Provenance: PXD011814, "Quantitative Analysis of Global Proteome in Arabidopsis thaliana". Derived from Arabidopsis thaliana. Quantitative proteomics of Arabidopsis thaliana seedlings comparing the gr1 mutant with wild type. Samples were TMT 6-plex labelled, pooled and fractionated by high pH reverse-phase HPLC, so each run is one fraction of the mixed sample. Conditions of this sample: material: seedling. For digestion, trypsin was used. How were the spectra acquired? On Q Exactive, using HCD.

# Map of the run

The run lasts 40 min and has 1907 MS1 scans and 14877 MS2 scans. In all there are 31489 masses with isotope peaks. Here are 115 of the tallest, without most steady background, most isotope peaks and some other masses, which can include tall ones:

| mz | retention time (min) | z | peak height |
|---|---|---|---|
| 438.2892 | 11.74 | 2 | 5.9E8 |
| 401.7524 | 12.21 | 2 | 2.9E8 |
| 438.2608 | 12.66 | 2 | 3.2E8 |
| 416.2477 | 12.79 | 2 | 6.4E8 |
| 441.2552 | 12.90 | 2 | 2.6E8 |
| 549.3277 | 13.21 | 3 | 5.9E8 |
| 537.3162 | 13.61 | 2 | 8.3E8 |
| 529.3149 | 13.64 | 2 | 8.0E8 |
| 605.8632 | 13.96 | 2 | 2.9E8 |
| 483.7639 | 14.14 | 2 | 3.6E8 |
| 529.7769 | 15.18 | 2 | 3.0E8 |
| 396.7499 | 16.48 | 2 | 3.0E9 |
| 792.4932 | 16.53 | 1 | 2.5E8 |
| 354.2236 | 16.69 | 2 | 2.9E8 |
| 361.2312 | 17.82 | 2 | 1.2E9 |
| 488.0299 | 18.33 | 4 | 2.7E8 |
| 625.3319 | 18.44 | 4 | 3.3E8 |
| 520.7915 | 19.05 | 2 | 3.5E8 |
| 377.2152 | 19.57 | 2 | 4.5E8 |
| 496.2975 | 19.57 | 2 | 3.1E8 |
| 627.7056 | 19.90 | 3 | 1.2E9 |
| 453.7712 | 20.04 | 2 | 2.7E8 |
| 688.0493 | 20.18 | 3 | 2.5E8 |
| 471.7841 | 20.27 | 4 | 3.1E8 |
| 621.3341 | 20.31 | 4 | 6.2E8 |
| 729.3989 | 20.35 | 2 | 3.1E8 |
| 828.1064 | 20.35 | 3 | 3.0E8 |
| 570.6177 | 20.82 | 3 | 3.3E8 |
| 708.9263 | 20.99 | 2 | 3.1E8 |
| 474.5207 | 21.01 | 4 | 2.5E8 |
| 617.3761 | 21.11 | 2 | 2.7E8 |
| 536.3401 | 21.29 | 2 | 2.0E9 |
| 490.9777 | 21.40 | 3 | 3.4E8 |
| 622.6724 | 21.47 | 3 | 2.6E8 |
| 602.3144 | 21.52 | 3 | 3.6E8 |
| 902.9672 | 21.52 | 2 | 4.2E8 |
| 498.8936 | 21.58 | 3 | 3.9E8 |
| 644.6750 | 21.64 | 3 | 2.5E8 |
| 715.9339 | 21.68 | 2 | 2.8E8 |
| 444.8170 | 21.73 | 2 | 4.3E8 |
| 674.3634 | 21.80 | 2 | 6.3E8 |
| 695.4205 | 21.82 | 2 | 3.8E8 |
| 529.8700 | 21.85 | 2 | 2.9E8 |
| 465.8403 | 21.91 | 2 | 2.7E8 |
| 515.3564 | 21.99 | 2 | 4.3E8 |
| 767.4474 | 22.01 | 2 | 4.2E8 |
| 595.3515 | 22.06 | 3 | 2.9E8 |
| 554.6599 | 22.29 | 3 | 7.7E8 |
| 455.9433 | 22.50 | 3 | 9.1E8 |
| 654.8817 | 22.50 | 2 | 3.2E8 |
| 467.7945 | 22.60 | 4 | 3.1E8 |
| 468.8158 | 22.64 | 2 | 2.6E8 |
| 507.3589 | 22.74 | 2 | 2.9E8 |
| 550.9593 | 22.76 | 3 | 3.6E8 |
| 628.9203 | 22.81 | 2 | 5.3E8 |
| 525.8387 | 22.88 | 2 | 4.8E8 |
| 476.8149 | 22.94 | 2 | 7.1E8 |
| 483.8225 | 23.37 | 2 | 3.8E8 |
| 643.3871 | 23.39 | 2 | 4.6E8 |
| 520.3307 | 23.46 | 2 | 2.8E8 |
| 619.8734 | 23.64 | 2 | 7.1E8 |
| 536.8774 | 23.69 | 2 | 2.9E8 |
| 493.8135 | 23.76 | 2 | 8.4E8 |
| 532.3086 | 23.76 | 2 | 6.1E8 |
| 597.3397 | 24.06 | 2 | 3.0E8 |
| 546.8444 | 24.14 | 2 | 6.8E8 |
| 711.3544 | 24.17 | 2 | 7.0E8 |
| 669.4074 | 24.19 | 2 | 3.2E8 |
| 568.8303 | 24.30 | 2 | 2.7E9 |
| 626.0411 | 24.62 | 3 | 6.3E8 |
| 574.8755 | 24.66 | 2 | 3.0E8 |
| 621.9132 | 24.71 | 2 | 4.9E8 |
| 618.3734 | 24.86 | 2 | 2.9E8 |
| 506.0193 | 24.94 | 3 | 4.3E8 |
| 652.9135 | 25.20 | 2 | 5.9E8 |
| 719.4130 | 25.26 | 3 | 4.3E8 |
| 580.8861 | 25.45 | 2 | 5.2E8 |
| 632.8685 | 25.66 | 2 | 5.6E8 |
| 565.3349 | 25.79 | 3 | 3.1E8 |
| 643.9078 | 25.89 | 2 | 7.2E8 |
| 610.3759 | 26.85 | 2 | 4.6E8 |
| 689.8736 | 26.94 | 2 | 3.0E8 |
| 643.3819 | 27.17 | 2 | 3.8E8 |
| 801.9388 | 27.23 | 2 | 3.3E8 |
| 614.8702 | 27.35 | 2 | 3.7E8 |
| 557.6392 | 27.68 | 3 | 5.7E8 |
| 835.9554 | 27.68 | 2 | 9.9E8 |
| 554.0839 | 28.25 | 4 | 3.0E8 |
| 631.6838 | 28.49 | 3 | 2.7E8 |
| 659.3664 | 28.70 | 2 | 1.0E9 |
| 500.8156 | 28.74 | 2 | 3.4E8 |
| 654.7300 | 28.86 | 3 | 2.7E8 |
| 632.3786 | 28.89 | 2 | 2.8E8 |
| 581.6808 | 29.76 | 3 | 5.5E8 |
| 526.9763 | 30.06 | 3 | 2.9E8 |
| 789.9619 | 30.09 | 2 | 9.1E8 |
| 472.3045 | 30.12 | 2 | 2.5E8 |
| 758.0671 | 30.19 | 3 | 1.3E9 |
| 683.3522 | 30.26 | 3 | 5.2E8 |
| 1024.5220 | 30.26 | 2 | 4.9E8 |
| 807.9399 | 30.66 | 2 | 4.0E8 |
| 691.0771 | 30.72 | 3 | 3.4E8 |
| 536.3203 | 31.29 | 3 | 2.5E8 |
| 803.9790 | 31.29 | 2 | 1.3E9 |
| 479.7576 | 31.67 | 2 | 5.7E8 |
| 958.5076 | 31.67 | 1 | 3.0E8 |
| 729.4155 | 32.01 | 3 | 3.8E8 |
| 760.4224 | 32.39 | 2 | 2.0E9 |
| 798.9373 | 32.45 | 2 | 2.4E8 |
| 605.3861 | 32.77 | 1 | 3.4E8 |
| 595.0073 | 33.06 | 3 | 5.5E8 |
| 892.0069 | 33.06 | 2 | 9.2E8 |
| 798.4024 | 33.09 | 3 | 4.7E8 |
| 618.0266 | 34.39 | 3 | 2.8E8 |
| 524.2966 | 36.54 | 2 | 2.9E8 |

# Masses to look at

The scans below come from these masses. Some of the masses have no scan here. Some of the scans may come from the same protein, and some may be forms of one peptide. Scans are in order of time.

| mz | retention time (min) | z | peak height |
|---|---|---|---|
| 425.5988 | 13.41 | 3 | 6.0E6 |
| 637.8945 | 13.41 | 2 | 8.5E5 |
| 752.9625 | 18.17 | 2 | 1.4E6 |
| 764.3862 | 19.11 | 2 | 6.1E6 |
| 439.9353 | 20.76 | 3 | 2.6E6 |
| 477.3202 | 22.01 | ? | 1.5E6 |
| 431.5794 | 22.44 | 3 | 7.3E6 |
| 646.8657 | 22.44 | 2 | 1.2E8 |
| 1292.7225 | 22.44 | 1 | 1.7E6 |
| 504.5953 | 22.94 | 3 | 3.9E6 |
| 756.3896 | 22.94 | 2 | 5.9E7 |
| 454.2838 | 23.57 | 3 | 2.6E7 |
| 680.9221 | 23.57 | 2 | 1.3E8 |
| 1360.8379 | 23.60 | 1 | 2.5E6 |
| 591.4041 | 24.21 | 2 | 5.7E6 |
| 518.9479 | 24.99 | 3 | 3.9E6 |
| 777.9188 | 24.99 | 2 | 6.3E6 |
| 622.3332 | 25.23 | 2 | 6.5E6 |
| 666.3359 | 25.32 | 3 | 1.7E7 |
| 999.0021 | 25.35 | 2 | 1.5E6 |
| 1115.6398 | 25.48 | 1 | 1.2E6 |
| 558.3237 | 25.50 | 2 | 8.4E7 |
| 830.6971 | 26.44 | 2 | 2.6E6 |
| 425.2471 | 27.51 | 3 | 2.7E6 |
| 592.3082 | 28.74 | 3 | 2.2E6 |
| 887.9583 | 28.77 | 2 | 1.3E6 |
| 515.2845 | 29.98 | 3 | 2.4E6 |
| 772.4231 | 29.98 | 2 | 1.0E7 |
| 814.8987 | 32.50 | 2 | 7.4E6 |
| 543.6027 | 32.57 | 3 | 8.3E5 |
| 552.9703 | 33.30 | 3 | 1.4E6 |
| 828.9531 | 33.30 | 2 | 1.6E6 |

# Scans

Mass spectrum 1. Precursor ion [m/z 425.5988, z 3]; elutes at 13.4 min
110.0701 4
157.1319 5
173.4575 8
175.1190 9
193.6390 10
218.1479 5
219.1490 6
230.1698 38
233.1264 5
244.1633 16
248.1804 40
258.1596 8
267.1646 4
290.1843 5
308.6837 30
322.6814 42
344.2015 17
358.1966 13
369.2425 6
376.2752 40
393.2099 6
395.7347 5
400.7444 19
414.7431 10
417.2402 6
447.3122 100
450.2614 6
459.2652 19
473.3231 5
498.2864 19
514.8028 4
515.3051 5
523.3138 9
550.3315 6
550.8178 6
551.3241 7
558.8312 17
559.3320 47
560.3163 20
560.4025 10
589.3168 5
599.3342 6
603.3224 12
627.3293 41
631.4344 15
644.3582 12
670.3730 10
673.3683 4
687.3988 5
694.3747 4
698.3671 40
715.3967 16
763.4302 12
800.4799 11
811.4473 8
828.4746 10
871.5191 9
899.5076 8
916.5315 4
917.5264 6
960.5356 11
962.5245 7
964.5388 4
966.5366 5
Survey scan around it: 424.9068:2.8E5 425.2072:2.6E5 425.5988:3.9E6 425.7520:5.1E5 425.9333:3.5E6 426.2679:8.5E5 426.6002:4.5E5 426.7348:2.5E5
Candidate: (+229.16)-REEAIAK(+229.16)
Certainty: 0.90
Other contenders: (+229.16)-REEALAK(+229.16), probability 0.10
Fragment ions, assuming the first: {"193.6390": "b1++", "230.1698": "tag ion", "258.1596": "b2++", "322.6814": "b3++", "358.1966": "b4++", "376.2752": "y1", "414.7431": "b5++", "447.3122": "y2", "450.2614": "b6++", "498.2864": "b2-NH3", "515.3051": "b2", "560.4025": "y3", "627.3293": "b3-NH3", "631.4344": "y4", "644.3582": "b3", "687.3988": "a4", "698.3671": "b4-NH3", "715.3967": "b4", "800.4799": "a5", "811.4473": "b5-NH3", "828.4746": "b5", "871.5191": "y6-H2O", "899.5076": "b6"}

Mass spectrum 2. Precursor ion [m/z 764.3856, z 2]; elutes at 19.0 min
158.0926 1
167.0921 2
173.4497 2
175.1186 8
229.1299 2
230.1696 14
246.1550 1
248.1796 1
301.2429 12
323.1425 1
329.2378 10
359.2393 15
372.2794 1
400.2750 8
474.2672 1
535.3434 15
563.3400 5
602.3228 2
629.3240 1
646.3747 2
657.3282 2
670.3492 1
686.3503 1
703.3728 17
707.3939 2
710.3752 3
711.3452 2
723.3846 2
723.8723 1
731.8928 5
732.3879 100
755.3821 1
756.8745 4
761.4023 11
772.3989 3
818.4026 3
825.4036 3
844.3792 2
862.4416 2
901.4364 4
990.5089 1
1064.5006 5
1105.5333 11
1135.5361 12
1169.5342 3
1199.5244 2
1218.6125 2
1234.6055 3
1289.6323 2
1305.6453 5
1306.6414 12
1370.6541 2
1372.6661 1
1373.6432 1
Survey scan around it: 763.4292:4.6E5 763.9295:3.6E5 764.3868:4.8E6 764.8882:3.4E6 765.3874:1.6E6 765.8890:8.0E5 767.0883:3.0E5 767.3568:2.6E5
Candidate: (+229.16)-VAYM(+15.99)DTQDIAR
Certainty: 0.99
Fragment ions: {"158.0926": "y1-NH3", "175.1186": "y1", "229.1299": "y2-NH3", "230.1696": "tag ion", "246.1550": "y2", "301.2429": "a1", "329.2378": "b1", "359.2393": "y3", "372.2794": "a2", "400.2750": "b2", "474.2672": "y4", "535.3434": "a3", "563.3400": "b3", "602.3228": "y5", "646.3747": "b4-CH4SO", "686.3503": "y6-NH3", "703.3728": "y6", "710.3752": "b4", "732.3879": "prec-CH4SO++", "755.3821": "prec-H2O++", "761.4023": "b5-CH4SO", "818.4026": "y7", "825.4036": "b5", "901.4364": "y8-CH4SO", "990.5089": "b7-CH4SO", "1064.5006": "y9-CH4SO", "1105.5333": "b8-CH4SO", "1135.5361": "y10-CH4SO", "1169.5342": "b8", "1199.5244": "y10", "1218.6125": "b9-CH4SO"}

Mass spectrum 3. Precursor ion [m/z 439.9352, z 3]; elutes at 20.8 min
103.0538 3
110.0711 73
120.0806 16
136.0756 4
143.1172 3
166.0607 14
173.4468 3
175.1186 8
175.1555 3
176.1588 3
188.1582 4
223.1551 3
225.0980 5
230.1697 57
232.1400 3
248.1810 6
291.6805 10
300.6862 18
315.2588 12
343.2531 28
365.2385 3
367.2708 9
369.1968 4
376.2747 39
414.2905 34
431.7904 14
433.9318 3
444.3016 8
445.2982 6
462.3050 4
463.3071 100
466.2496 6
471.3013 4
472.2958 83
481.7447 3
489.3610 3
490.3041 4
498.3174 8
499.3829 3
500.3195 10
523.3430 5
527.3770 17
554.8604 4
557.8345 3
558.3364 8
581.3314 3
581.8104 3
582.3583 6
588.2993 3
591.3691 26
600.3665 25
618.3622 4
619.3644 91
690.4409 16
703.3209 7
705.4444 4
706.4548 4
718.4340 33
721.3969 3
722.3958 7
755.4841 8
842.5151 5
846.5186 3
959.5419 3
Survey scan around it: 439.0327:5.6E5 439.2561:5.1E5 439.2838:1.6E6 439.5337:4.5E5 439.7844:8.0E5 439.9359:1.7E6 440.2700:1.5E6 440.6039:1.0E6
Candidate: (+229.16)-IEFVHSK(+229.16)
Certainty: 0.99
Fragment ions: {"110.0711": "imm(H)", "120.0806": "imm(F)", "223.1551": "y2-H2O++", "225.0980": "int. HS", "230.1697": "tag ion", "291.6805": "y3-H2O++", "300.6862": "y3++", "315.2588": "a1", "343.2531": "b1", "376.2747": "y1", "433.9318": "prec-H2O+++", "444.3016": "a2", "445.2982": "y2-H2O", "463.3071": "y2", "472.2958": "b2", "582.3583": "y3-H2O", "591.3691": "a3", "600.3665": "y3", "619.3644": "b3", "690.4409": "a4", "718.4340": "b4"}

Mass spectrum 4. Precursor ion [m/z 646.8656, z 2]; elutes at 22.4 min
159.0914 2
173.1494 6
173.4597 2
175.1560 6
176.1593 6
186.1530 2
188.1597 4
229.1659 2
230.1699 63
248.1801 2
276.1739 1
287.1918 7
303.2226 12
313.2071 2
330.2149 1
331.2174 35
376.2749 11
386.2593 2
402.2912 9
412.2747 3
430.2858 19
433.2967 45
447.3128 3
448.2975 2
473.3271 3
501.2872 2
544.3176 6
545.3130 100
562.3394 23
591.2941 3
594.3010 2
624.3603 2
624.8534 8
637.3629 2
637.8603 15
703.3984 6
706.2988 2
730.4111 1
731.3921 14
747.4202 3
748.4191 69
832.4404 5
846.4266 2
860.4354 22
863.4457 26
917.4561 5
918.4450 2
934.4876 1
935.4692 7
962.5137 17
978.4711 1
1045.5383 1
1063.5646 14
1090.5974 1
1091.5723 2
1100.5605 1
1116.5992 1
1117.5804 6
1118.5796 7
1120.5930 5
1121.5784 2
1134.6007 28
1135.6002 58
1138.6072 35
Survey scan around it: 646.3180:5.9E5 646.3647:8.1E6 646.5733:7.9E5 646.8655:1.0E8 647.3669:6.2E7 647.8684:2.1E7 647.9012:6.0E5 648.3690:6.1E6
Candidate: (+229.16)-TVDWEGK(+229.16)
Certainty: 0.99
Fragment ions: {"159.0914": "imm(W)", "230.1699": "tag ion", "303.2226": "a1", "331.2174": "b1", "376.2749": "y1", "402.2912": "a2", "412.2747": "b2-H2O", "430.2858": "b2", "433.2967": "y2", "545.3130": "b3", "562.3394": "y3", "637.8603": "prec-H2O++", "703.3984": "a4", "730.4111": "y4-H2O", "731.3921": "b4", "748.4191": "y4", "832.4404": "a5", "846.4266": "y5-NH3", "860.4354": "b5", "863.4457": "y5", "917.4561": "b6", "962.5137": "y6"}

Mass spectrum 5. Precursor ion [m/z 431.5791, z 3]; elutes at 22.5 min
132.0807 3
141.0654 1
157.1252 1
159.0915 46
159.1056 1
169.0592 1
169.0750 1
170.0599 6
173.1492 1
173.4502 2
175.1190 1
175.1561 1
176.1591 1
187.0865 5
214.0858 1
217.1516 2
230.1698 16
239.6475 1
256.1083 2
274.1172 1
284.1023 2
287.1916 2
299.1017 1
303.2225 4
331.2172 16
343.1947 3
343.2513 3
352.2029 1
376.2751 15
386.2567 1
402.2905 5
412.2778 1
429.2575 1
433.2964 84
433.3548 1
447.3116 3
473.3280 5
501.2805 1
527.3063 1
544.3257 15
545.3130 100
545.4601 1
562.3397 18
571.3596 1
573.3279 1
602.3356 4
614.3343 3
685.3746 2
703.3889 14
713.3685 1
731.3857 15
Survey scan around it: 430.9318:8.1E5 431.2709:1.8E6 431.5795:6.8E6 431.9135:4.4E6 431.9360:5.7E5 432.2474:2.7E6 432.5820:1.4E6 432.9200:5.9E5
Same neutral mass as scan 4, in a different charge state and at about the same time. The peaks in common include scan 4's b1, b3, b4, y1, y2 and y3.
Candidate: (+229.16)-TVDWEGK(+229.16)
Certainty: 0.95
Fragment ions: {"159.0915": "imm(W)", "217.1516": "y2++", "230.1698": "tag ion", "303.2225": "a1", "331.2172": "b1", "376.2751": "y1", "402.2905": "a2", "412.2778": "b2-H2O", "433.2964": "y2", "527.3063": "b3-H2O", "544.3257": "y3-H2O", "545.3130": "b3", "562.3397": "y3", "731.3857": "b4"}

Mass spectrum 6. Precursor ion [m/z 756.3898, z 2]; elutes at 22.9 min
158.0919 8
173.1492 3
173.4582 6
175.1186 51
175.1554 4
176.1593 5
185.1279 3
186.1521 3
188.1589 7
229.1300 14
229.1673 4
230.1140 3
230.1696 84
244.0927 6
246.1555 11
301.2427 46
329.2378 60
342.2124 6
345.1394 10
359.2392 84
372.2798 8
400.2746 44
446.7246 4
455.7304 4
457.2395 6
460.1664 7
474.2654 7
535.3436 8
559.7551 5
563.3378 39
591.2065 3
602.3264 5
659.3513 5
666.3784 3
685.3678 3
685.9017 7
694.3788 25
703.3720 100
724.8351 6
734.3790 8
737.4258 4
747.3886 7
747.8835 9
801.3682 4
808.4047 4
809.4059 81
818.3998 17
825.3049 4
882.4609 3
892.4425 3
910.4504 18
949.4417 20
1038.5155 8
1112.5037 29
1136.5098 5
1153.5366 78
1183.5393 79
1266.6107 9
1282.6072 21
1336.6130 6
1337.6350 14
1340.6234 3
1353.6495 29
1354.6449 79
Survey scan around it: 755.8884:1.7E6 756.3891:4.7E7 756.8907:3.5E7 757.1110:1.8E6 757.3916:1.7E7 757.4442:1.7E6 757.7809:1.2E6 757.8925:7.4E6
Against scan 2, this peptide measures about 15.99 Da lighter. Shared peaks include scan 2's b3, y1, y2, y3, y4, y5, y6 and y7. Moved by the same mass: that scan's b4 to 694.3788, b5 to 809.4059, b8 to 1153.5366, y10 to 1183.5393.
Candidate: (+229.16)-VAYMDTQDIAR
Certainty: 0.99
Fragment ions: {"158.0919": "y1-NH3", "175.1186": "y1", "185.1279": "int. IA", "229.1300": "y2-NH3", "230.1140": "int. TQ", "230.1696": "tag ion", "244.0927": "int. QD", "246.1555": "y2", "301.2427": "a1", "329.2378": "b1", "342.2124": "y3-NH3", "345.1394": "int. DTQ", "359.2392": "y3", "372.2798": "a2", "400.2746": "b2", "457.2395": "y4-NH3", "460.1664": "int. DTQD", "474.2654": "y4", "535.3436": "a3", "563.3378": "b3", "602.3264": "y5", "666.3784": "a4", "685.3678": "y6-H2O", "694.3788": "b4", "703.3720": "y6", "747.3886": "prec-H2O++", "747.8835": "prec-H2O++ isotope", "801.3682": "y7-NH3", "809.4059": "b5", "818.3998": "y7", "882.4609": "a6", "892.4425": "b6-H2O", "910.4504": "b6", "949.4417": "y8", "1038.5155": "b7", "1112.5037": "y9", "1136.5098": "b8-NH3", "1153.5366": "b8", "1183.5393": "y10", "1266.6107": "b9"}

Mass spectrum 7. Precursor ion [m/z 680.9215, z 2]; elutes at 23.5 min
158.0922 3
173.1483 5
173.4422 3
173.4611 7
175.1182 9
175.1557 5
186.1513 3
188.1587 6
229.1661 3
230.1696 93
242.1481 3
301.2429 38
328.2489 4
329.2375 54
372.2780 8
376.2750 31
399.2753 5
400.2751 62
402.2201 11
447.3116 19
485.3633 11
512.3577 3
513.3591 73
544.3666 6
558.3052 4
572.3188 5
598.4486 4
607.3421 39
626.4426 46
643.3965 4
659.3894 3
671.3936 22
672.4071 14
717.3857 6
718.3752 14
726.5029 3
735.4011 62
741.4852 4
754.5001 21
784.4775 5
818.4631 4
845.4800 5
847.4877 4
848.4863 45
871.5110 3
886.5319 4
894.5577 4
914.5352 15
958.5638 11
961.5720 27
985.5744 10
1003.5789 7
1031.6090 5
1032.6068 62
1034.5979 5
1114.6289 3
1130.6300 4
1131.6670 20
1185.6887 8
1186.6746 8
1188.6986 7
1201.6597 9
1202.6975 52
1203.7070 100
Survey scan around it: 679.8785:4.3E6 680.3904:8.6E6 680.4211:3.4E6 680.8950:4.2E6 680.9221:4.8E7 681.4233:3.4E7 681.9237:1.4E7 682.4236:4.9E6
Candidate: (+229.16)-VALIQC(+57.02)AK(+229.16)
Certainty: 0.99
Fragment ions: {"230.1696": "tag ion", "242.1481": "int. IQ", "301.2429": "a1", "329.2375": "b1", "372.2780": "a2", "376.2750": "y1", "400.2751": "b2", "447.3116": "y2", "485.3633": "a3", "513.3591": "b3", "598.4486": "a4", "607.3421": "y3", "626.4426": "b4", "672.4071": "prec-NH3++", "717.3857": "y4-H2O", "718.3752": "y4-NH3", "726.5029": "a5", "735.4011": "y4", "754.5001": "b5", "848.4863": "y5", "886.5319": "a6", "914.5352": "b6", "961.5720": "y6", "985.5744": "b7", "1032.6068": "y7"}

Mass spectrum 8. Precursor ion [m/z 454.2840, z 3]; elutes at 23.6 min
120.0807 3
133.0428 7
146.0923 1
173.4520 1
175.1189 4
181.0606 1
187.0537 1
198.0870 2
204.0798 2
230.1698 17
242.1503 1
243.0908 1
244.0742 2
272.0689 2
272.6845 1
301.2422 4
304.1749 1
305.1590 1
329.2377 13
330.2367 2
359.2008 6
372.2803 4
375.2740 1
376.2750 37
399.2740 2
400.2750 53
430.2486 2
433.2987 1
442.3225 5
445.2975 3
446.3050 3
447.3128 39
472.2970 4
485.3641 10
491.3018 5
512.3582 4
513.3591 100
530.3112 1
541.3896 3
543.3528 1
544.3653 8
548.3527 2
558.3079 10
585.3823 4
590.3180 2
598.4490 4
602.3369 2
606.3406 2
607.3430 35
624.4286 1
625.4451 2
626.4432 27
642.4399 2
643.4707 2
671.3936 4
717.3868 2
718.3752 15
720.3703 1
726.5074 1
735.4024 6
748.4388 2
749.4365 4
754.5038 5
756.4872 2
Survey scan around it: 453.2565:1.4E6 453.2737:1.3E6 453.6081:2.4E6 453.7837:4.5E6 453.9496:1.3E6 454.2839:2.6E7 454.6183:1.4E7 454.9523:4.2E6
Same neutral mass as scan 7, in a different charge state and at about the same time. Shared peaks include that scan's b2, b3, b4, b5, y1, y2, y3 and y4.
Candidate: (+229.16)-VALIQC(+57.02)AK(+229.16)
Certainty: 0.99
Fragment ions: {"133.0428": "imm(C(cam))", "230.1698": "tag ion", "242.1503": "int. IQ", "301.2422": "a1", "304.1749": "y3++", "329.2377": "b1", "372.2803": "a2", "376.2750": "y1", "400.2750": "b2", "447.3128": "y2", "485.3641": "a3", "513.3591": "b3", "590.3180": "y3-NH3", "598.4490": "a4", "607.3430": "y3", "626.4432": "b4", "717.3868": "y4-H2O", "718.3752": "y4-NH3", "726.5074": "a5", "735.4024": "y4", "754.5038": "b5"}

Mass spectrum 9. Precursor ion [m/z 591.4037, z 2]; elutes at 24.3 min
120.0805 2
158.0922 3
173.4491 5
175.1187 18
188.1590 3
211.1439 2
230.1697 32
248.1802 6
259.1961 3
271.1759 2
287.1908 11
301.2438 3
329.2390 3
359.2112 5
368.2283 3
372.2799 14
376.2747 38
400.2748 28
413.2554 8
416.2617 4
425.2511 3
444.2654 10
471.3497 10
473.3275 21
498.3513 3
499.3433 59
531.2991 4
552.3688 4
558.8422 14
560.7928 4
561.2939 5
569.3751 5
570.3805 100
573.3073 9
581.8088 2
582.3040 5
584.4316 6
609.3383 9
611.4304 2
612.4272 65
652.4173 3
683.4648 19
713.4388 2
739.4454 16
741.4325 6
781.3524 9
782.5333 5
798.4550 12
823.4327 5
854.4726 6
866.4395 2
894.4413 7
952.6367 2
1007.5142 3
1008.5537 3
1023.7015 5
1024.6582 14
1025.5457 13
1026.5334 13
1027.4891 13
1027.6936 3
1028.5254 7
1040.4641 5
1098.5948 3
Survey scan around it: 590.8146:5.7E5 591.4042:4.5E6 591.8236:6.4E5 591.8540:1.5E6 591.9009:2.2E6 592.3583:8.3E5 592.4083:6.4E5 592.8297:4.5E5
Candidate: (+229.16)-GLVLPPK(+229.16)
Certainty: 0.99
Fragment ions: {"211.1439": "int. LP", "230.1697": "tag ion", "259.1961": "a1", "287.1908": "b1", "372.2799": "a2", "376.2747": "y1", "400.2748": "b2", "471.3497": "a3", "473.3275": "y2", "499.3433": "b3", "552.3688": "y3-H2O", "570.3805": "y3", "584.4316": "a4", "612.4272": "b4", "683.4648": "y4", "782.5333": "y5"}
Probable co-eluting peptide: (+229.16)-VDSPLGPLR (2+), giving y1 175.1187, b2 444.2654, b3 531.2991, y6 652.4173, y7 739.4454, b5 741.4325, b6 798.4550, y8 854.4726

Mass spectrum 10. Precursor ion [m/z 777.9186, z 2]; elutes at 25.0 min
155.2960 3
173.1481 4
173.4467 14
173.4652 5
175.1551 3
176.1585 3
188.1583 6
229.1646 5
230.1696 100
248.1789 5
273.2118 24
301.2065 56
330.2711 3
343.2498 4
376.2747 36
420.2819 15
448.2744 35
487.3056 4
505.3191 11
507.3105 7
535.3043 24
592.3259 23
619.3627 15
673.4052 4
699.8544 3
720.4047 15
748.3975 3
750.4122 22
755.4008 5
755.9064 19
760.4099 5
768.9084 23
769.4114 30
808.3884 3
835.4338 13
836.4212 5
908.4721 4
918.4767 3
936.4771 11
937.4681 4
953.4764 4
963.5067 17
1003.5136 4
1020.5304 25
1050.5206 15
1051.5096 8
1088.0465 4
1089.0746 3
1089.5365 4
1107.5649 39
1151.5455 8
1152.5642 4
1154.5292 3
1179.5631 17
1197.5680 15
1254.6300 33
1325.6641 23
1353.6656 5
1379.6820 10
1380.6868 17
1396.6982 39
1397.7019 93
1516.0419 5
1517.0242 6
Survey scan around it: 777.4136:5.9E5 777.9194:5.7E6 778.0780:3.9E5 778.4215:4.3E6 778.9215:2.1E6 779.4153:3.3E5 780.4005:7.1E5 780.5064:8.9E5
Candidate: (+229.16)-AFSGWGTNEK(+229.16)
Certainty: 0.99
Fragment ions: {"230.1696": "tag ion", "273.2118": "a1", "301.2065": "b1", "376.2747": "y1", "420.2819": "a2", "448.2744": "b2", "487.3056": "y2-H2O", "505.3191": "y2", "507.3105": "a3", "535.3043": "b3", "592.3259": "b4", "619.3627": "y3", "720.4047": "y4", "768.9084": "prec-H2O++", "769.4114": "prec-NH3++", "835.4338": "b6", "918.4767": "b7-H2O", "936.4771": "b7", "963.5067": "y6", "1003.5136": "y7-NH3", "1020.5304": "y7", "1050.5206": "b8", "1107.5649": "y8", "1179.5631": "b9", "1254.6300": "y9"}

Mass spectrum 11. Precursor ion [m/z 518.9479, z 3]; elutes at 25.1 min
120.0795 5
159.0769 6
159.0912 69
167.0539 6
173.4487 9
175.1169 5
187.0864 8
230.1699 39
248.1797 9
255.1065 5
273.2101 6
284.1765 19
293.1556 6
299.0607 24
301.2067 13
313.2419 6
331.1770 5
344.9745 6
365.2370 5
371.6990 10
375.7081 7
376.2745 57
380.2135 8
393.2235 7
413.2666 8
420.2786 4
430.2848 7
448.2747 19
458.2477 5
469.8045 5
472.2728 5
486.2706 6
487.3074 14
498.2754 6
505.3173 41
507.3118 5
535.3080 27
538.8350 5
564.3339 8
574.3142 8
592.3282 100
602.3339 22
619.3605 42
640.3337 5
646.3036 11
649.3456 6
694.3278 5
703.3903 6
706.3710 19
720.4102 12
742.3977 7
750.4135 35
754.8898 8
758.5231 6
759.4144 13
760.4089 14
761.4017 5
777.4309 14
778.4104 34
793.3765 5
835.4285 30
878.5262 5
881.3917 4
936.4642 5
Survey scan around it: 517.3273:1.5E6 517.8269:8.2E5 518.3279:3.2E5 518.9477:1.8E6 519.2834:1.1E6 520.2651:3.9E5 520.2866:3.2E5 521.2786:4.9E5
Same neutral mass as scan 10, in a different charge state and at about the same time. Shared peaks include that scan's b2, b3, b4, b6, y1, y2, y3 and y4.
Candidate: (+229.16)-AFSGWGTNEK(+229.16)
Certainty: 0.99
Fragment ions: {"120.0795": "imm(F)", "159.0769": "int. GT", "159.0912": "imm(W)", "230.1699": "tag ion", "273.2101": "a1", "301.2067": "b1", "376.2745": "y1", "380.2135": "y5-H2O++", "420.2786": "a2", "448.2747": "b2", "487.3074": "y2-H2O", "505.3173": "y2", "507.3118": "a3", "535.3080": "b3", "564.3339": "a4", "574.3142": "b4-H2O", "592.3282": "b4", "602.3339": "y3-NH3", "619.3605": "y3", "720.4102": "y4", "750.4135": "a5", "759.4144": "y5-H2O", "777.4309": "y5", "778.4104": "b5", "835.4285": "b6"}

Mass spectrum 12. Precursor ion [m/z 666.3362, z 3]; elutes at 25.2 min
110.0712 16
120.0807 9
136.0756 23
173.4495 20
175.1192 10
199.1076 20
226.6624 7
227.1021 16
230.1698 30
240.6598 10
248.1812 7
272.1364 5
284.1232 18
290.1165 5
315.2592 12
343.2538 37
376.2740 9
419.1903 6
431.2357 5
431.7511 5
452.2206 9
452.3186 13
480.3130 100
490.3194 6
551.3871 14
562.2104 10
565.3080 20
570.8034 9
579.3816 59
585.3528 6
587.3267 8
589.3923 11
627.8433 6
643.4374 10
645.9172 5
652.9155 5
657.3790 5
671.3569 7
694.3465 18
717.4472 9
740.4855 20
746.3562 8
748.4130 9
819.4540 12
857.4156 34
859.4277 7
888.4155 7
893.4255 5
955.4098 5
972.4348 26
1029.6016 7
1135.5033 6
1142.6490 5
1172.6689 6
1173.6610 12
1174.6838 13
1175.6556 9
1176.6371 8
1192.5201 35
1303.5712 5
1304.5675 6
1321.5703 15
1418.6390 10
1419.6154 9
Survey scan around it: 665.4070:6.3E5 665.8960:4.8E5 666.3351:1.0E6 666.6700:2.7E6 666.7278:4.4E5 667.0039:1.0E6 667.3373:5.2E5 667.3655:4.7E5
Candidate: (+229.16)-IHVPEGYDYELYNR
Certainty: 0.99
Fragment ions: {"110.0712": "imm(H)", "136.0756": "imm(Y)", "175.1192": "y1", "199.1076": "int. PE-CO", "227.1021": "int. PE", "230.1698": "tag ion", "240.6598": "b2++", "272.1364": "y2-NH3", "284.1232": "int. PEG", "315.2592": "a1", "343.2538": "b1", "431.7511": "b6++", "452.2206": "y3", "452.3186": "a2", "480.3130": "b2", "551.3871": "a3", "562.2104": "int. PEGYD", "565.3080": "y4", "570.8034": "b8++", "579.3816": "b3", "694.3465": "y5", "857.4156": "y6", "955.4098": "y7-NH3", "972.4348": "y7", "1135.5033": "y8", "1192.5201": "y9", "1303.5712": "y10-H2O", "1304.5675": "y10-H2O isotope", "1321.5703": "y10", "1418.6390": "y11"}

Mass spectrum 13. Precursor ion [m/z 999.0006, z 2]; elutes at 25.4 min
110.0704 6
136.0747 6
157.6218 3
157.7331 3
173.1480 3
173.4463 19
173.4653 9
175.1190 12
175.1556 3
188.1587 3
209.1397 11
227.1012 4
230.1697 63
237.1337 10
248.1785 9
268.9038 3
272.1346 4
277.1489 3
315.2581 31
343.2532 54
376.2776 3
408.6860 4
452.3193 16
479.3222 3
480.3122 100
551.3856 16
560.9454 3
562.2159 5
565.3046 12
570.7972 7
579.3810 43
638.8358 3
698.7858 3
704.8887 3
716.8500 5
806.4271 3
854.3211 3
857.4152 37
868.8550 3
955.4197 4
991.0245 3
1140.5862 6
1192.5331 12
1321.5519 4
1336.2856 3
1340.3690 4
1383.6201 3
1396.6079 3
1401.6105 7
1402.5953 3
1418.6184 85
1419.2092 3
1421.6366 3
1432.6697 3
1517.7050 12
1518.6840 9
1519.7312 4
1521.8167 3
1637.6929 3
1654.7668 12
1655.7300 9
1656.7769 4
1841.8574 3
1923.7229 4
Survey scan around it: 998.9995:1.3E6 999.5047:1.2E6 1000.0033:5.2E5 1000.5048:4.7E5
Same neutral mass as scan 12, at another charge and at about the same time. Shared peaks include that scan's b2, b3, b8++, y1, y4, y6, y9 and y11.
Candidate: (+229.16)-IHVPEGYDYELYNR
Certainty: 0.99
Fragment ions: {"110.0704": "imm(H)", "136.0747": "imm(Y)", "175.1190": "y1", "209.1397": "int. HV-CO", "227.1012": "int. PE", "230.1697": "tag ion", "237.1337": "int. HV", "272.1346": "y2-NH3", "315.2581": "a1", "343.2532": "b1", "452.3193": "a2", "480.3122": "b2", "551.3856": "a3", "562.2159": "int. PEGYD", "565.3046": "y4", "570.7972": "b8++", "579.3810": "b3", "716.8500": "b10++", "857.4152": "y6", "955.4197": "y7-NH3", "1140.5862": "b8", "1192.5331": "y9", "1418.6184": "y11"}

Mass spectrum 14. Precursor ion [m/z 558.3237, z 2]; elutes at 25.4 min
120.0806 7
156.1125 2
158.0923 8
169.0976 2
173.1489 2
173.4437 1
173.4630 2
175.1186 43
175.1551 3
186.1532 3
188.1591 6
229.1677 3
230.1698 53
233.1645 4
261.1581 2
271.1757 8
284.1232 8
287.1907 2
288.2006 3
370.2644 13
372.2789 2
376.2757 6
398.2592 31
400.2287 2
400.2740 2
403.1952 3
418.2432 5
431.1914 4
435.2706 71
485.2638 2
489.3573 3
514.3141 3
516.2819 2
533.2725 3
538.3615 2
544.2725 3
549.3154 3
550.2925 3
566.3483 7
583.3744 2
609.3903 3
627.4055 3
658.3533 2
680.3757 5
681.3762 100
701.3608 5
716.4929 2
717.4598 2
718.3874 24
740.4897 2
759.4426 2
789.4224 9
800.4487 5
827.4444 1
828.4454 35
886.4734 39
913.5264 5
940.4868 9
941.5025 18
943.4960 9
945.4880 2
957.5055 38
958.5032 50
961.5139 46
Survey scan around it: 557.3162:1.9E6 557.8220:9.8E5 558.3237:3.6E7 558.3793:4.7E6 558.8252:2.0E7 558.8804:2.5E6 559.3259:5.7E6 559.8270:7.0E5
Candidate: (+229.16)-PAPADFLR
Certainty: 0.99
Fragment ions: {"120.0806": "imm(F)", "158.0923": "y1-NH3", "169.0976": "int. AP", "175.1186": "y1", "230.1698": "tag ion", "233.1645": "int. FL-CO", "261.1581": "int. FL", "271.1757": "y2-NH3", "284.1232": "int. PAD", "288.2006": "y2", "370.2644": "a2", "398.2592": "b2", "418.2432": "y3-NH3", "431.1914": "int. PADF", "435.2706": "y3", "533.2725": "y4-NH3", "544.2725": "int. PADFL", "549.3154": "prec-H2O++", "550.2925": "y4", "566.3483": "b4", "681.3762": "b5", "701.3608": "y6-NH3", "718.3874": "y6", "789.4224": "y7", "800.4487": "a6", "828.4454": "b6"}

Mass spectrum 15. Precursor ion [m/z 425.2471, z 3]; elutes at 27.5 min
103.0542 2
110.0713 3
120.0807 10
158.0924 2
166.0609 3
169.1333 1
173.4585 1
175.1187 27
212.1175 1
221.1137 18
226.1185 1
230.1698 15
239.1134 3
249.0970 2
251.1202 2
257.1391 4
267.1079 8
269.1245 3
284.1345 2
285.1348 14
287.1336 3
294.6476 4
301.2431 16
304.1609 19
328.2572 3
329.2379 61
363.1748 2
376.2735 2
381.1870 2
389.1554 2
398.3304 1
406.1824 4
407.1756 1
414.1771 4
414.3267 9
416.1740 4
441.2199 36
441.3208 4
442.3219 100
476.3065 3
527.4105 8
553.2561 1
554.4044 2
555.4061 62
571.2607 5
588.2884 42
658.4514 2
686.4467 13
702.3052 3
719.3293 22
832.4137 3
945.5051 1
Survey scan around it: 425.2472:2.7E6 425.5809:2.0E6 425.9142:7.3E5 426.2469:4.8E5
Candidate: (+229.16)-VLLMFHER
Certainty: 0.99
Fragment ions: {"110.0713": "imm(H)", "120.0807": "imm(F)", "158.0924": "y1-NH3", "175.1187": "y1", "221.1137": "y3++", "230.1698": "tag ion", "239.1134": "int. HE-CO", "249.0970": "int. HE-H2O", "257.1391": "int. FH-CO", "267.1079": "int. HE", "285.1348": "int. FH", "287.1336": "y2-NH3", "294.6476": "y4++", "301.2431": "a1", "304.1609": "y2", "329.2379": "b1", "414.1771": "int. FHE", "414.3267": "a2", "416.1740": "int. MFH", "441.2199": "y3", "442.3219": "b2", "527.4105": "a3", "555.4061": "b3", "571.2607": "y4-NH3", "588.2884": "y4", "658.4514": "a4", "686.4467": "b4", "702.3052": "y5-NH3", "719.3293": "y5", "832.4137": "y6", "945.5051": "y7"}

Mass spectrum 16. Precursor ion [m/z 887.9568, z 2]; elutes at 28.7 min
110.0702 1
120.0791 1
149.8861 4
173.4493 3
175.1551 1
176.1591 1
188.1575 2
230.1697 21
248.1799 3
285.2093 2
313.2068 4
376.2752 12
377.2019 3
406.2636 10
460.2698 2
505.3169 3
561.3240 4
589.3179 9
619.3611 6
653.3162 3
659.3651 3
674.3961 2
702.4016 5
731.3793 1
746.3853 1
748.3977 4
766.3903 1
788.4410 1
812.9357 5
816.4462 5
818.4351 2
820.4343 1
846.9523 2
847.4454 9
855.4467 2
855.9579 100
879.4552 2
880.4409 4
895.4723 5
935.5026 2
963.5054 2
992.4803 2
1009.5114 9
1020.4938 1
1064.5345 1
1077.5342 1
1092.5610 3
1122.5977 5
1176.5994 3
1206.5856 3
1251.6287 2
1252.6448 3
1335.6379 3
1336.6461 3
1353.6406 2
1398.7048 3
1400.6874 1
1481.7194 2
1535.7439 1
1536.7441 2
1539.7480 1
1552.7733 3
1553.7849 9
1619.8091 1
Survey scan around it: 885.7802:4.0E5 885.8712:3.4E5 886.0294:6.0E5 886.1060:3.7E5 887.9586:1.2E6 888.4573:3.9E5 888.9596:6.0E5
Candidate: (+229.16)-M(+15.99)FEINFENEK(+229.16)
Certainty: 0.99
Fragment ions: {"120.0791": "imm(F)", "230.1697": "tag ion", "376.2752": "y1", "377.2019": "b1", "505.3169": "y2", "589.3179": "b3-CH4SO", "619.3611": "y3", "653.3162": "b3", "702.4016": "b4-CH4SO", "731.3793": "y4-NH3", "748.3977": "y4", "766.3903": "b4", "816.4462": "b5-CH4SO", "855.9579": "prec-CH4SO++", "879.4552": "prec-NH3++", "880.4409": "b5", "895.4723": "y5", "963.5054": "b6-CH4SO", "992.4803": "y6-NH3", "1009.5114": "y6", "1122.5977": "y7", "1251.6287": "y8", "1335.6379": "b9-CH4SO", "1336.6461": "b9-CH4SO isotope", "1398.7048": "y9"}

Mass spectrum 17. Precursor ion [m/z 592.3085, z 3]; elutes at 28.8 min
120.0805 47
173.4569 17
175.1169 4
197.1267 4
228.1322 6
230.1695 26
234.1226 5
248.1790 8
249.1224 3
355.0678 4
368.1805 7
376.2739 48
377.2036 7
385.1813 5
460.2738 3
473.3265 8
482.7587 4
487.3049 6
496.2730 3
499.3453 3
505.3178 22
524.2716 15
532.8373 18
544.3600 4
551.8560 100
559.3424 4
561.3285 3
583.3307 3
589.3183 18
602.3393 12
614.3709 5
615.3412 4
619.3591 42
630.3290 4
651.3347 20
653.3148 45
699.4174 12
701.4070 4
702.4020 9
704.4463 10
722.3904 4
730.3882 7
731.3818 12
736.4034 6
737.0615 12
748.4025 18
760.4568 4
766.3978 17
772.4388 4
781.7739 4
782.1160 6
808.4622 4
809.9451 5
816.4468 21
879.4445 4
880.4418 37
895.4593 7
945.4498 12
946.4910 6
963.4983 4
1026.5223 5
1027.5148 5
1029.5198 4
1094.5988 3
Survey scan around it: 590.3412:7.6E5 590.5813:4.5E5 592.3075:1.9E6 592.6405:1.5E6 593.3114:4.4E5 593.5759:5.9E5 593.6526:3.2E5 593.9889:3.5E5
Same neutral mass as scan 16, in a different charge state and at about the same time. Shared peaks include scan 16's b1, b3, b4, b5, y1, y2, y3 and y4.
Candidate: (+229.16)-M(+15.99)FEINFENEK(+229.16)
Certainty: 0.99
Fragment ions: {"120.0805": "imm(F)", "228.1322": "int. IN", "230.1695": "tag ion", "376.2739": "y1", "377.2036": "b1", "460.2738": "b2-CH4SO", "487.3049": "y2-H2O", "496.2730": "a2", "505.3178": "y2", "524.2716": "b2", "589.3183": "b3-CH4SO", "602.3393": "y3-NH3", "619.3591": "y3", "653.3148": "b3", "702.4020": "b4-CH4SO", "730.3882": "y4-H2O", "731.3818": "y4-NH3", "748.4025": "y4", "766.3978": "b4", "816.4468": "b5-CH4SO", "880.4418": "b5", "1027.5148": "b6"}

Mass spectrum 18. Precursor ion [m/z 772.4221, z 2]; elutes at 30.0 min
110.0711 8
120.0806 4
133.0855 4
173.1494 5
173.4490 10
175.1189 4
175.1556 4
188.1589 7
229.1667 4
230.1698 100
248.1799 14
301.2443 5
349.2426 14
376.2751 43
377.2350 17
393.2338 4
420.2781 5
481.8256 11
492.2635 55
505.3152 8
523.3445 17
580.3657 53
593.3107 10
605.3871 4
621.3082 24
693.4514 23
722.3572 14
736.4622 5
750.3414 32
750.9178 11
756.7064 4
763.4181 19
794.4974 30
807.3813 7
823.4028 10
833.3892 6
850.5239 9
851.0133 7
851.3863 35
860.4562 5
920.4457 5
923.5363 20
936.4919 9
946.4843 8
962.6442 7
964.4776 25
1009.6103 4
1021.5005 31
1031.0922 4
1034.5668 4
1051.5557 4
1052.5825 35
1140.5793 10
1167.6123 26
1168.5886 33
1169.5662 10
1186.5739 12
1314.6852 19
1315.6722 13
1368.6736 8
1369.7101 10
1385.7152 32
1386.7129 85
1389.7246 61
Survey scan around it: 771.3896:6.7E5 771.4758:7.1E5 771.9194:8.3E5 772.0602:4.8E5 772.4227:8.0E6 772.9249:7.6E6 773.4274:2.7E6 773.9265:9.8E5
Candidate: (+229.16)-FDEETLGFK(+229.16)
Certainty: 0.99
Fragment ions: {"120.0806": "imm(F)", "230.1698": "tag ion", "349.2426": "a1", "376.2751": "y1", "377.2350": "b1", "492.2635": "b2", "523.3445": "y2", "580.3657": "y3", "593.3107": "a3", "621.3082": "b3", "693.4514": "y4", "722.3572": "a4", "750.3414": "b4", "763.4181": "prec-H2O++", "794.4974": "y5", "823.4028": "a5", "833.3892": "b5-H2O", "851.3863": "b5", "923.5363": "y6", "936.4919": "a6", "946.4843": "b6-H2O", "964.4776": "b6", "1021.5005": "b7", "1034.5668": "y7-H2O", "1052.5825": "y7", "1140.5793": "a8", "1167.6123": "y8", "1168.5886": "b8"}

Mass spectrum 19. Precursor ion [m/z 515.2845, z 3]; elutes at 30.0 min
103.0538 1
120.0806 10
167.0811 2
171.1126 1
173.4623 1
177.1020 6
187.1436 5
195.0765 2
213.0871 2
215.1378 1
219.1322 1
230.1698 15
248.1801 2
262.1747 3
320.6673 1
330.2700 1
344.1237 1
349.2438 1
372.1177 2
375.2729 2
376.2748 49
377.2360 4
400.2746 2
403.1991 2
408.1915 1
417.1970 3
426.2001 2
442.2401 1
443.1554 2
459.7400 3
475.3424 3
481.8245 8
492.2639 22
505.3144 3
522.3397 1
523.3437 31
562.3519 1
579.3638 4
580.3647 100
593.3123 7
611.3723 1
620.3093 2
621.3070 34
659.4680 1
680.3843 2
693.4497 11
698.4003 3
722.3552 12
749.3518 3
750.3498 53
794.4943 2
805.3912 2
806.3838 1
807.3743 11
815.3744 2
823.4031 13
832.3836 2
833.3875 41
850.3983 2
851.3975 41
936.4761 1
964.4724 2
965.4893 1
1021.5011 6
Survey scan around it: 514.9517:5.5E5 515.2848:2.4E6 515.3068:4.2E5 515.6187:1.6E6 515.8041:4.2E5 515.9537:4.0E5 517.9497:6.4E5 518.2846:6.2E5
The same neutral mass as scan 18, at another charge and at about the same time. Recurring here: that scan's b5, b6, b7, y1, y2, y3, y4 and y5.
Candidate: (+229.16)-FDEETLGFK(+229.16)
Certainty: 0.99
Fragment ions: {"120.0806": "imm(F)", "171.1126": "int. LG", "187.1436": "int. TL-CO", "215.1378": "int. TL", "230.1698": "tag ion", "262.1747": "y2++", "349.2438": "a1", "376.2748": "y1", "377.2360": "b1", "492.2639": "b2", "523.3437": "y2", "562.3519": "y3-H2O", "580.3647": "y3", "593.3123": "a3", "621.3070": "b3", "693.4497": "y4", "722.3552": "a4", "750.3498": "b4", "794.4943": "y5", "823.4031": "a5", "833.3875": "b5-H2O", "851.3975": "b5", "964.4724": "b6", "1021.5011": "b7"}

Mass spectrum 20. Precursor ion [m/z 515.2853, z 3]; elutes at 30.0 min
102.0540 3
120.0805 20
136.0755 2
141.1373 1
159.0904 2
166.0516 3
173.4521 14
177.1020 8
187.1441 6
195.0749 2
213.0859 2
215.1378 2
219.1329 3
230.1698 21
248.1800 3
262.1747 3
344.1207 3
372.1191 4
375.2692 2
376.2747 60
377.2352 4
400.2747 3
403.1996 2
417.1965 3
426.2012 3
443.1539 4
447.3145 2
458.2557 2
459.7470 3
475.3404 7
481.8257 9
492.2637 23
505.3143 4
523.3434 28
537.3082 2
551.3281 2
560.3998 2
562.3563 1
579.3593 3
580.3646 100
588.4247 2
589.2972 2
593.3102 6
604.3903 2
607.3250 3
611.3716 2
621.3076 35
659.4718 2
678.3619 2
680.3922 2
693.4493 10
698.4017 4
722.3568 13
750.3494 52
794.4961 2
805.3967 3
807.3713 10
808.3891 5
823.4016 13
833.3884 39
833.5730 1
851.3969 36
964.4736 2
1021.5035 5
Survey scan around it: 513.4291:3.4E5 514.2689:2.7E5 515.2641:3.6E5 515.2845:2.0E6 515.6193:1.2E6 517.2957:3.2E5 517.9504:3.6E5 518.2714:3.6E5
The same precursor as scan 19 and at about the same time. The peaks in common include that scan's b6, b7, y1, y2, y2++, y3, y4 and y5.
Candidate: (+229.16)-FDEETLGFK(+229.16)
Certainty: 0.99
Fragment ions: {"102.0540": "imm(E)", "120.0805": "imm(F)", "187.1441": "int. TL-CO", "215.1378": "int. TL", "230.1698": "tag ion", "262.1747": "y2++", "376.2747": "y1", "377.2352": "b1", "492.2637": "b2", "523.3434": "y2", "562.3563": "y3-H2O", "580.3646": "y3", "593.3102": "a3", "621.3076": "b3", "693.4493": "y4", "722.3568": "a4", "750.3494": "b4", "794.4961": "y5", "823.4016": "a5", "833.3884": "b5-H2O", "851.3969": "b5", "964.4736": "b6", "1021.5035": "b7"}

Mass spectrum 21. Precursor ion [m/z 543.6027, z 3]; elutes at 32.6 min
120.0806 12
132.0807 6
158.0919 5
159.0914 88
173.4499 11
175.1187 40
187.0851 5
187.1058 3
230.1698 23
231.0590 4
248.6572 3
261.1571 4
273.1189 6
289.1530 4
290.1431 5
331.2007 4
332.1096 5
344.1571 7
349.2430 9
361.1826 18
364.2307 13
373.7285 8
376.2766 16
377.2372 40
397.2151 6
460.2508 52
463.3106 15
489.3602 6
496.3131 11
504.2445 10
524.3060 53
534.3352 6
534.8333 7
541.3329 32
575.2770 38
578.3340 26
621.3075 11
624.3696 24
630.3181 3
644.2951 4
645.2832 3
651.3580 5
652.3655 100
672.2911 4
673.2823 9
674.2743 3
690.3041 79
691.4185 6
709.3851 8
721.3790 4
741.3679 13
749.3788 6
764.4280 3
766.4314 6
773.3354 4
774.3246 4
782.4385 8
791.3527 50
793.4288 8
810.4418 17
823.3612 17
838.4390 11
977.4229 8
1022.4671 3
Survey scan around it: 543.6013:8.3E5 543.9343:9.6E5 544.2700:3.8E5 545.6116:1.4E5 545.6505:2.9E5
Candidate: (+229.16)-FFQWTN(+0.98)DVADR
Certainty: 0.99
Fragment ions: {"120.0806": "imm(F)", "158.0919": "y1-NH3", "159.0914": "imm(W)", "175.1187": "y1", "230.1698": "tag ion", "231.0590": "int. N(+0.98)D", "273.1189": "y2-NH3", "290.1431": "y2", "332.1096": "int. TN(+0.98)D", "344.1571": "y3-NH3", "349.2430": "a1", "361.1826": "y3", "377.2372": "b1", "460.2508": "y4", "496.3131": "a2", "524.3060": "b2", "575.2770": "y5", "624.3696": "a3", "652.3655": "b3", "672.2911": "y6-H2O", "673.2823": "y6-NH3", "690.3041": "y6", "773.3354": "y7-H2O", "774.3246": "y7-NH3", "791.3527": "y7", "838.4390": "b4", "977.4229": "y8"}

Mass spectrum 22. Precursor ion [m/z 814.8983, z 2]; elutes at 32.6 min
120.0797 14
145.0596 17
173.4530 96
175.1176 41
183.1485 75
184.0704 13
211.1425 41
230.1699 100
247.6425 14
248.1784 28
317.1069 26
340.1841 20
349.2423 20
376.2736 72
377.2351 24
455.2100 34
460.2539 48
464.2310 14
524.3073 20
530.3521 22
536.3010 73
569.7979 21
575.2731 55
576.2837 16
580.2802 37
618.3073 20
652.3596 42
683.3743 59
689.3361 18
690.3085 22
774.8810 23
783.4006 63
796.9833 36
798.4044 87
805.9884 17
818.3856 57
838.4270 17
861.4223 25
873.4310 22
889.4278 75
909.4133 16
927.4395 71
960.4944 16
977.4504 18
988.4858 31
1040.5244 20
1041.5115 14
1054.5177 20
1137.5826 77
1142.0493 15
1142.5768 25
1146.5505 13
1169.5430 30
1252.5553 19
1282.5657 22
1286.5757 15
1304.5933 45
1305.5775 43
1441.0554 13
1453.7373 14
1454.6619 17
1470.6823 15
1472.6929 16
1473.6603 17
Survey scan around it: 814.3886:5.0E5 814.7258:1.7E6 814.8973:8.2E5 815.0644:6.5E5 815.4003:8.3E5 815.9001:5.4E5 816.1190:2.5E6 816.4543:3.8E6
Same neutral mass as scan 21, in a different charge state and at about the same time. Shared peaks include that scan's b1, b2, b3, y1, y4, y5 and y6.
Candidate: (+229.16)-FFQWTN(+0.98)DVADR
Certainty: 0.99
Fragment ions: {"120.0797": "imm(F)", "175.1176": "y1", "230.1699": "tag ion", "349.2423": "a1", "377.2351": "b1", "460.2539": "y4", "524.3073": "b2", "575.2731": "y5", "652.3596": "b3", "690.3085": "y6", "977.4504": "y8", "1054.5177": "b6", "1169.5430": "b7", "1252.5553": "y10", "1454.6619": "b10"}

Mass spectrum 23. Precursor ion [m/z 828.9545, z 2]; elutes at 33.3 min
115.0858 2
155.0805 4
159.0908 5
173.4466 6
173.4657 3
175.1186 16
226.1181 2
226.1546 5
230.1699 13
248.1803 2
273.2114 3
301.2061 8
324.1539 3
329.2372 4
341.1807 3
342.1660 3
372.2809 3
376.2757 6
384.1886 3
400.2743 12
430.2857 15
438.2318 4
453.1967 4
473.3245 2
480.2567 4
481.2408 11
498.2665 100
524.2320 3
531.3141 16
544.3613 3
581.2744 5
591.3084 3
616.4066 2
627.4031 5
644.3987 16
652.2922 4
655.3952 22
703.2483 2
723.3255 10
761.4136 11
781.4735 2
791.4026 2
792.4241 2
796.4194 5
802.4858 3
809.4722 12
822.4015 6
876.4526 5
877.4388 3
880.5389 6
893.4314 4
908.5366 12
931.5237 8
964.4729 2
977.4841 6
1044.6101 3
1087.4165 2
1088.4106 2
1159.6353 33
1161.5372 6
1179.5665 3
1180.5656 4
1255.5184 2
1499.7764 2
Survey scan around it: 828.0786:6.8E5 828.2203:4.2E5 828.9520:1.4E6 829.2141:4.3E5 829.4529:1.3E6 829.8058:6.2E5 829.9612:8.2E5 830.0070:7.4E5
Candidate: (+229.16)-AVMLWTLDPPER
Certainty: 0.99
Fragment ions: {"159.0908": "imm(W)", "175.1186": "y1", "230.1699": "tag ion", "273.2114": "a1", "301.2061": "b1", "324.1539": "int. PPE", "372.2809": "a2", "384.1886": "y3-NH3", "400.2743": "b2", "480.2567": "y4-H2O", "481.2408": "y4-NH3", "498.2665": "y4", "531.3141": "b3", "616.4066": "a4", "644.3987": "b4", "931.5237": "b6", "1044.6101": "b7", "1159.6353": "b8"}

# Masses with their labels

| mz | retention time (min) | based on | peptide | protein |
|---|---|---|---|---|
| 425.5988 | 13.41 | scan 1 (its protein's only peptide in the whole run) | (+229.16)-REEAIAK(+229.16) | SCAMP4 (or a close relative) (rests on one peptide) |
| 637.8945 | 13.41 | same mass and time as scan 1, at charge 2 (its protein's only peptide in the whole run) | (+229.16)-REEAIAK(+229.16) | SCAMP4 (or a close relative) (rests on one peptide) |
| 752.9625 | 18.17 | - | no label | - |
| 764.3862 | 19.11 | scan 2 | (+229.16)-VAYM(+15.99)DTQDIAR | HCF244 |
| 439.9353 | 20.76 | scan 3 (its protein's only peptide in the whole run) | (+229.16)-IEFVHSK(+229.16) | CKL3 (rests on one peptide) |
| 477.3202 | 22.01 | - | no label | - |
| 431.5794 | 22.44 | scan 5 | (+229.16)-TVDWEGK(+229.16) | HCF244 |
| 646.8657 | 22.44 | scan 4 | (+229.16)-TVDWEGK(+229.16) | HCF244 |
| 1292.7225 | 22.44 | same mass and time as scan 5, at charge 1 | (+229.16)-TVDWEGK(+229.16) | HCF244 |
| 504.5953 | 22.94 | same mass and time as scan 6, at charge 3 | (+229.16)-VAYMDTQDIAR | HCF244 |
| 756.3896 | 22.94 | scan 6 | (+229.16)-VAYMDTQDIAR | HCF244 |
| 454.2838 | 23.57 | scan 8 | (+229.16)-VALIQC(+57.02)AK(+229.16) | HCF244 |
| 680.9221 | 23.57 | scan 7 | (+229.16)-VALIQC(+57.02)AK(+229.16) | HCF244 |
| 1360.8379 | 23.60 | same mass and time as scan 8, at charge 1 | (+229.16)-VALIQC(+57.02)AK(+229.16) | HCF244 |
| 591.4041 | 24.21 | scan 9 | (+229.16)-GLVLPPK(+229.16) | At3g62120 |
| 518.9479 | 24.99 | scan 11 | (+229.16)-AFSGWGTNEK(+229.16) | ANN2 |
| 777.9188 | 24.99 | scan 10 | (+229.16)-AFSGWGTNEK(+229.16) | ANN2 |
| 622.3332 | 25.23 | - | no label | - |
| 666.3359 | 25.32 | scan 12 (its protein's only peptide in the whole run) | (+229.16)-IHVPEGYDYELYNR | RGP2 (rests on one peptide) |
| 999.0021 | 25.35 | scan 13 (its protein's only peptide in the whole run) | (+229.16)-IHVPEGYDYELYNR | RGP2 (rests on one peptide) |
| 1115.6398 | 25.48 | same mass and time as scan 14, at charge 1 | (+229.16)-PAPADFLR | HCF244 |
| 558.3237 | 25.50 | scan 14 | (+229.16)-PAPADFLR | HCF244 |
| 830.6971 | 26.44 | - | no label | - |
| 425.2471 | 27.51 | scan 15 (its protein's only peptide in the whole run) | (+229.16)-VLLMFHER | SFR2 (rests on one peptide) |
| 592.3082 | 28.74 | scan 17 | (+229.16)-M(+15.99)FEINFENEK(+229.16) | At3g62120 |
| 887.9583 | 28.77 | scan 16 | (+229.16)-M(+15.99)FEINFENEK(+229.16) | At3g62120 |
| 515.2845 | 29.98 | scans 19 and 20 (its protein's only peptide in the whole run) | (+229.16)-FDEETLGFK(+229.16) | FDH (rests on one peptide) |
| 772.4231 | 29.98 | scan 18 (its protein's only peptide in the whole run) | (+229.16)-FDEETLGFK(+229.16) | FDH (rests on one peptide) |
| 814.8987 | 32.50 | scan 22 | (+229.16)-FFQWTN(+0.98)DVADR | HCF244 |
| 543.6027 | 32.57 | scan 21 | (+229.16)-FFQWTN(+0.98)DVADR | HCF244 |
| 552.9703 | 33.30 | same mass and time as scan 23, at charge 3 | (+229.16)-AVMLWTLDPPER | ANN2 |
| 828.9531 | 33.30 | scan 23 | (+229.16)-AVMLWTLDPPER | ANN2 |

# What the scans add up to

- Scans 2, 4, 5, 6, 7, 8, 14, 21 and 22: 5 peptides of Protein HIGH CHLOROPHYLL FLUORESCENCE PHENOTYPE 244, chloroplastic (HCF244, O65502). These scans cover residues 114-121, 162-176, 252-262 and 322-332 of its 395 residues.
- Scans 9, 16 and 17: 2 peptides of Proline--tRNA ligase, cytoplasmic (At3g62120, Q9M1R2). These scans cover residues 284-293 and 323-329 of its 530 residues.
- Scans 10, 11 and 23: 2 peptides of Annexin D2 (ANN2, Q9XEE2). These scans cover residues 23-32 and 76-87 of its 317 residues.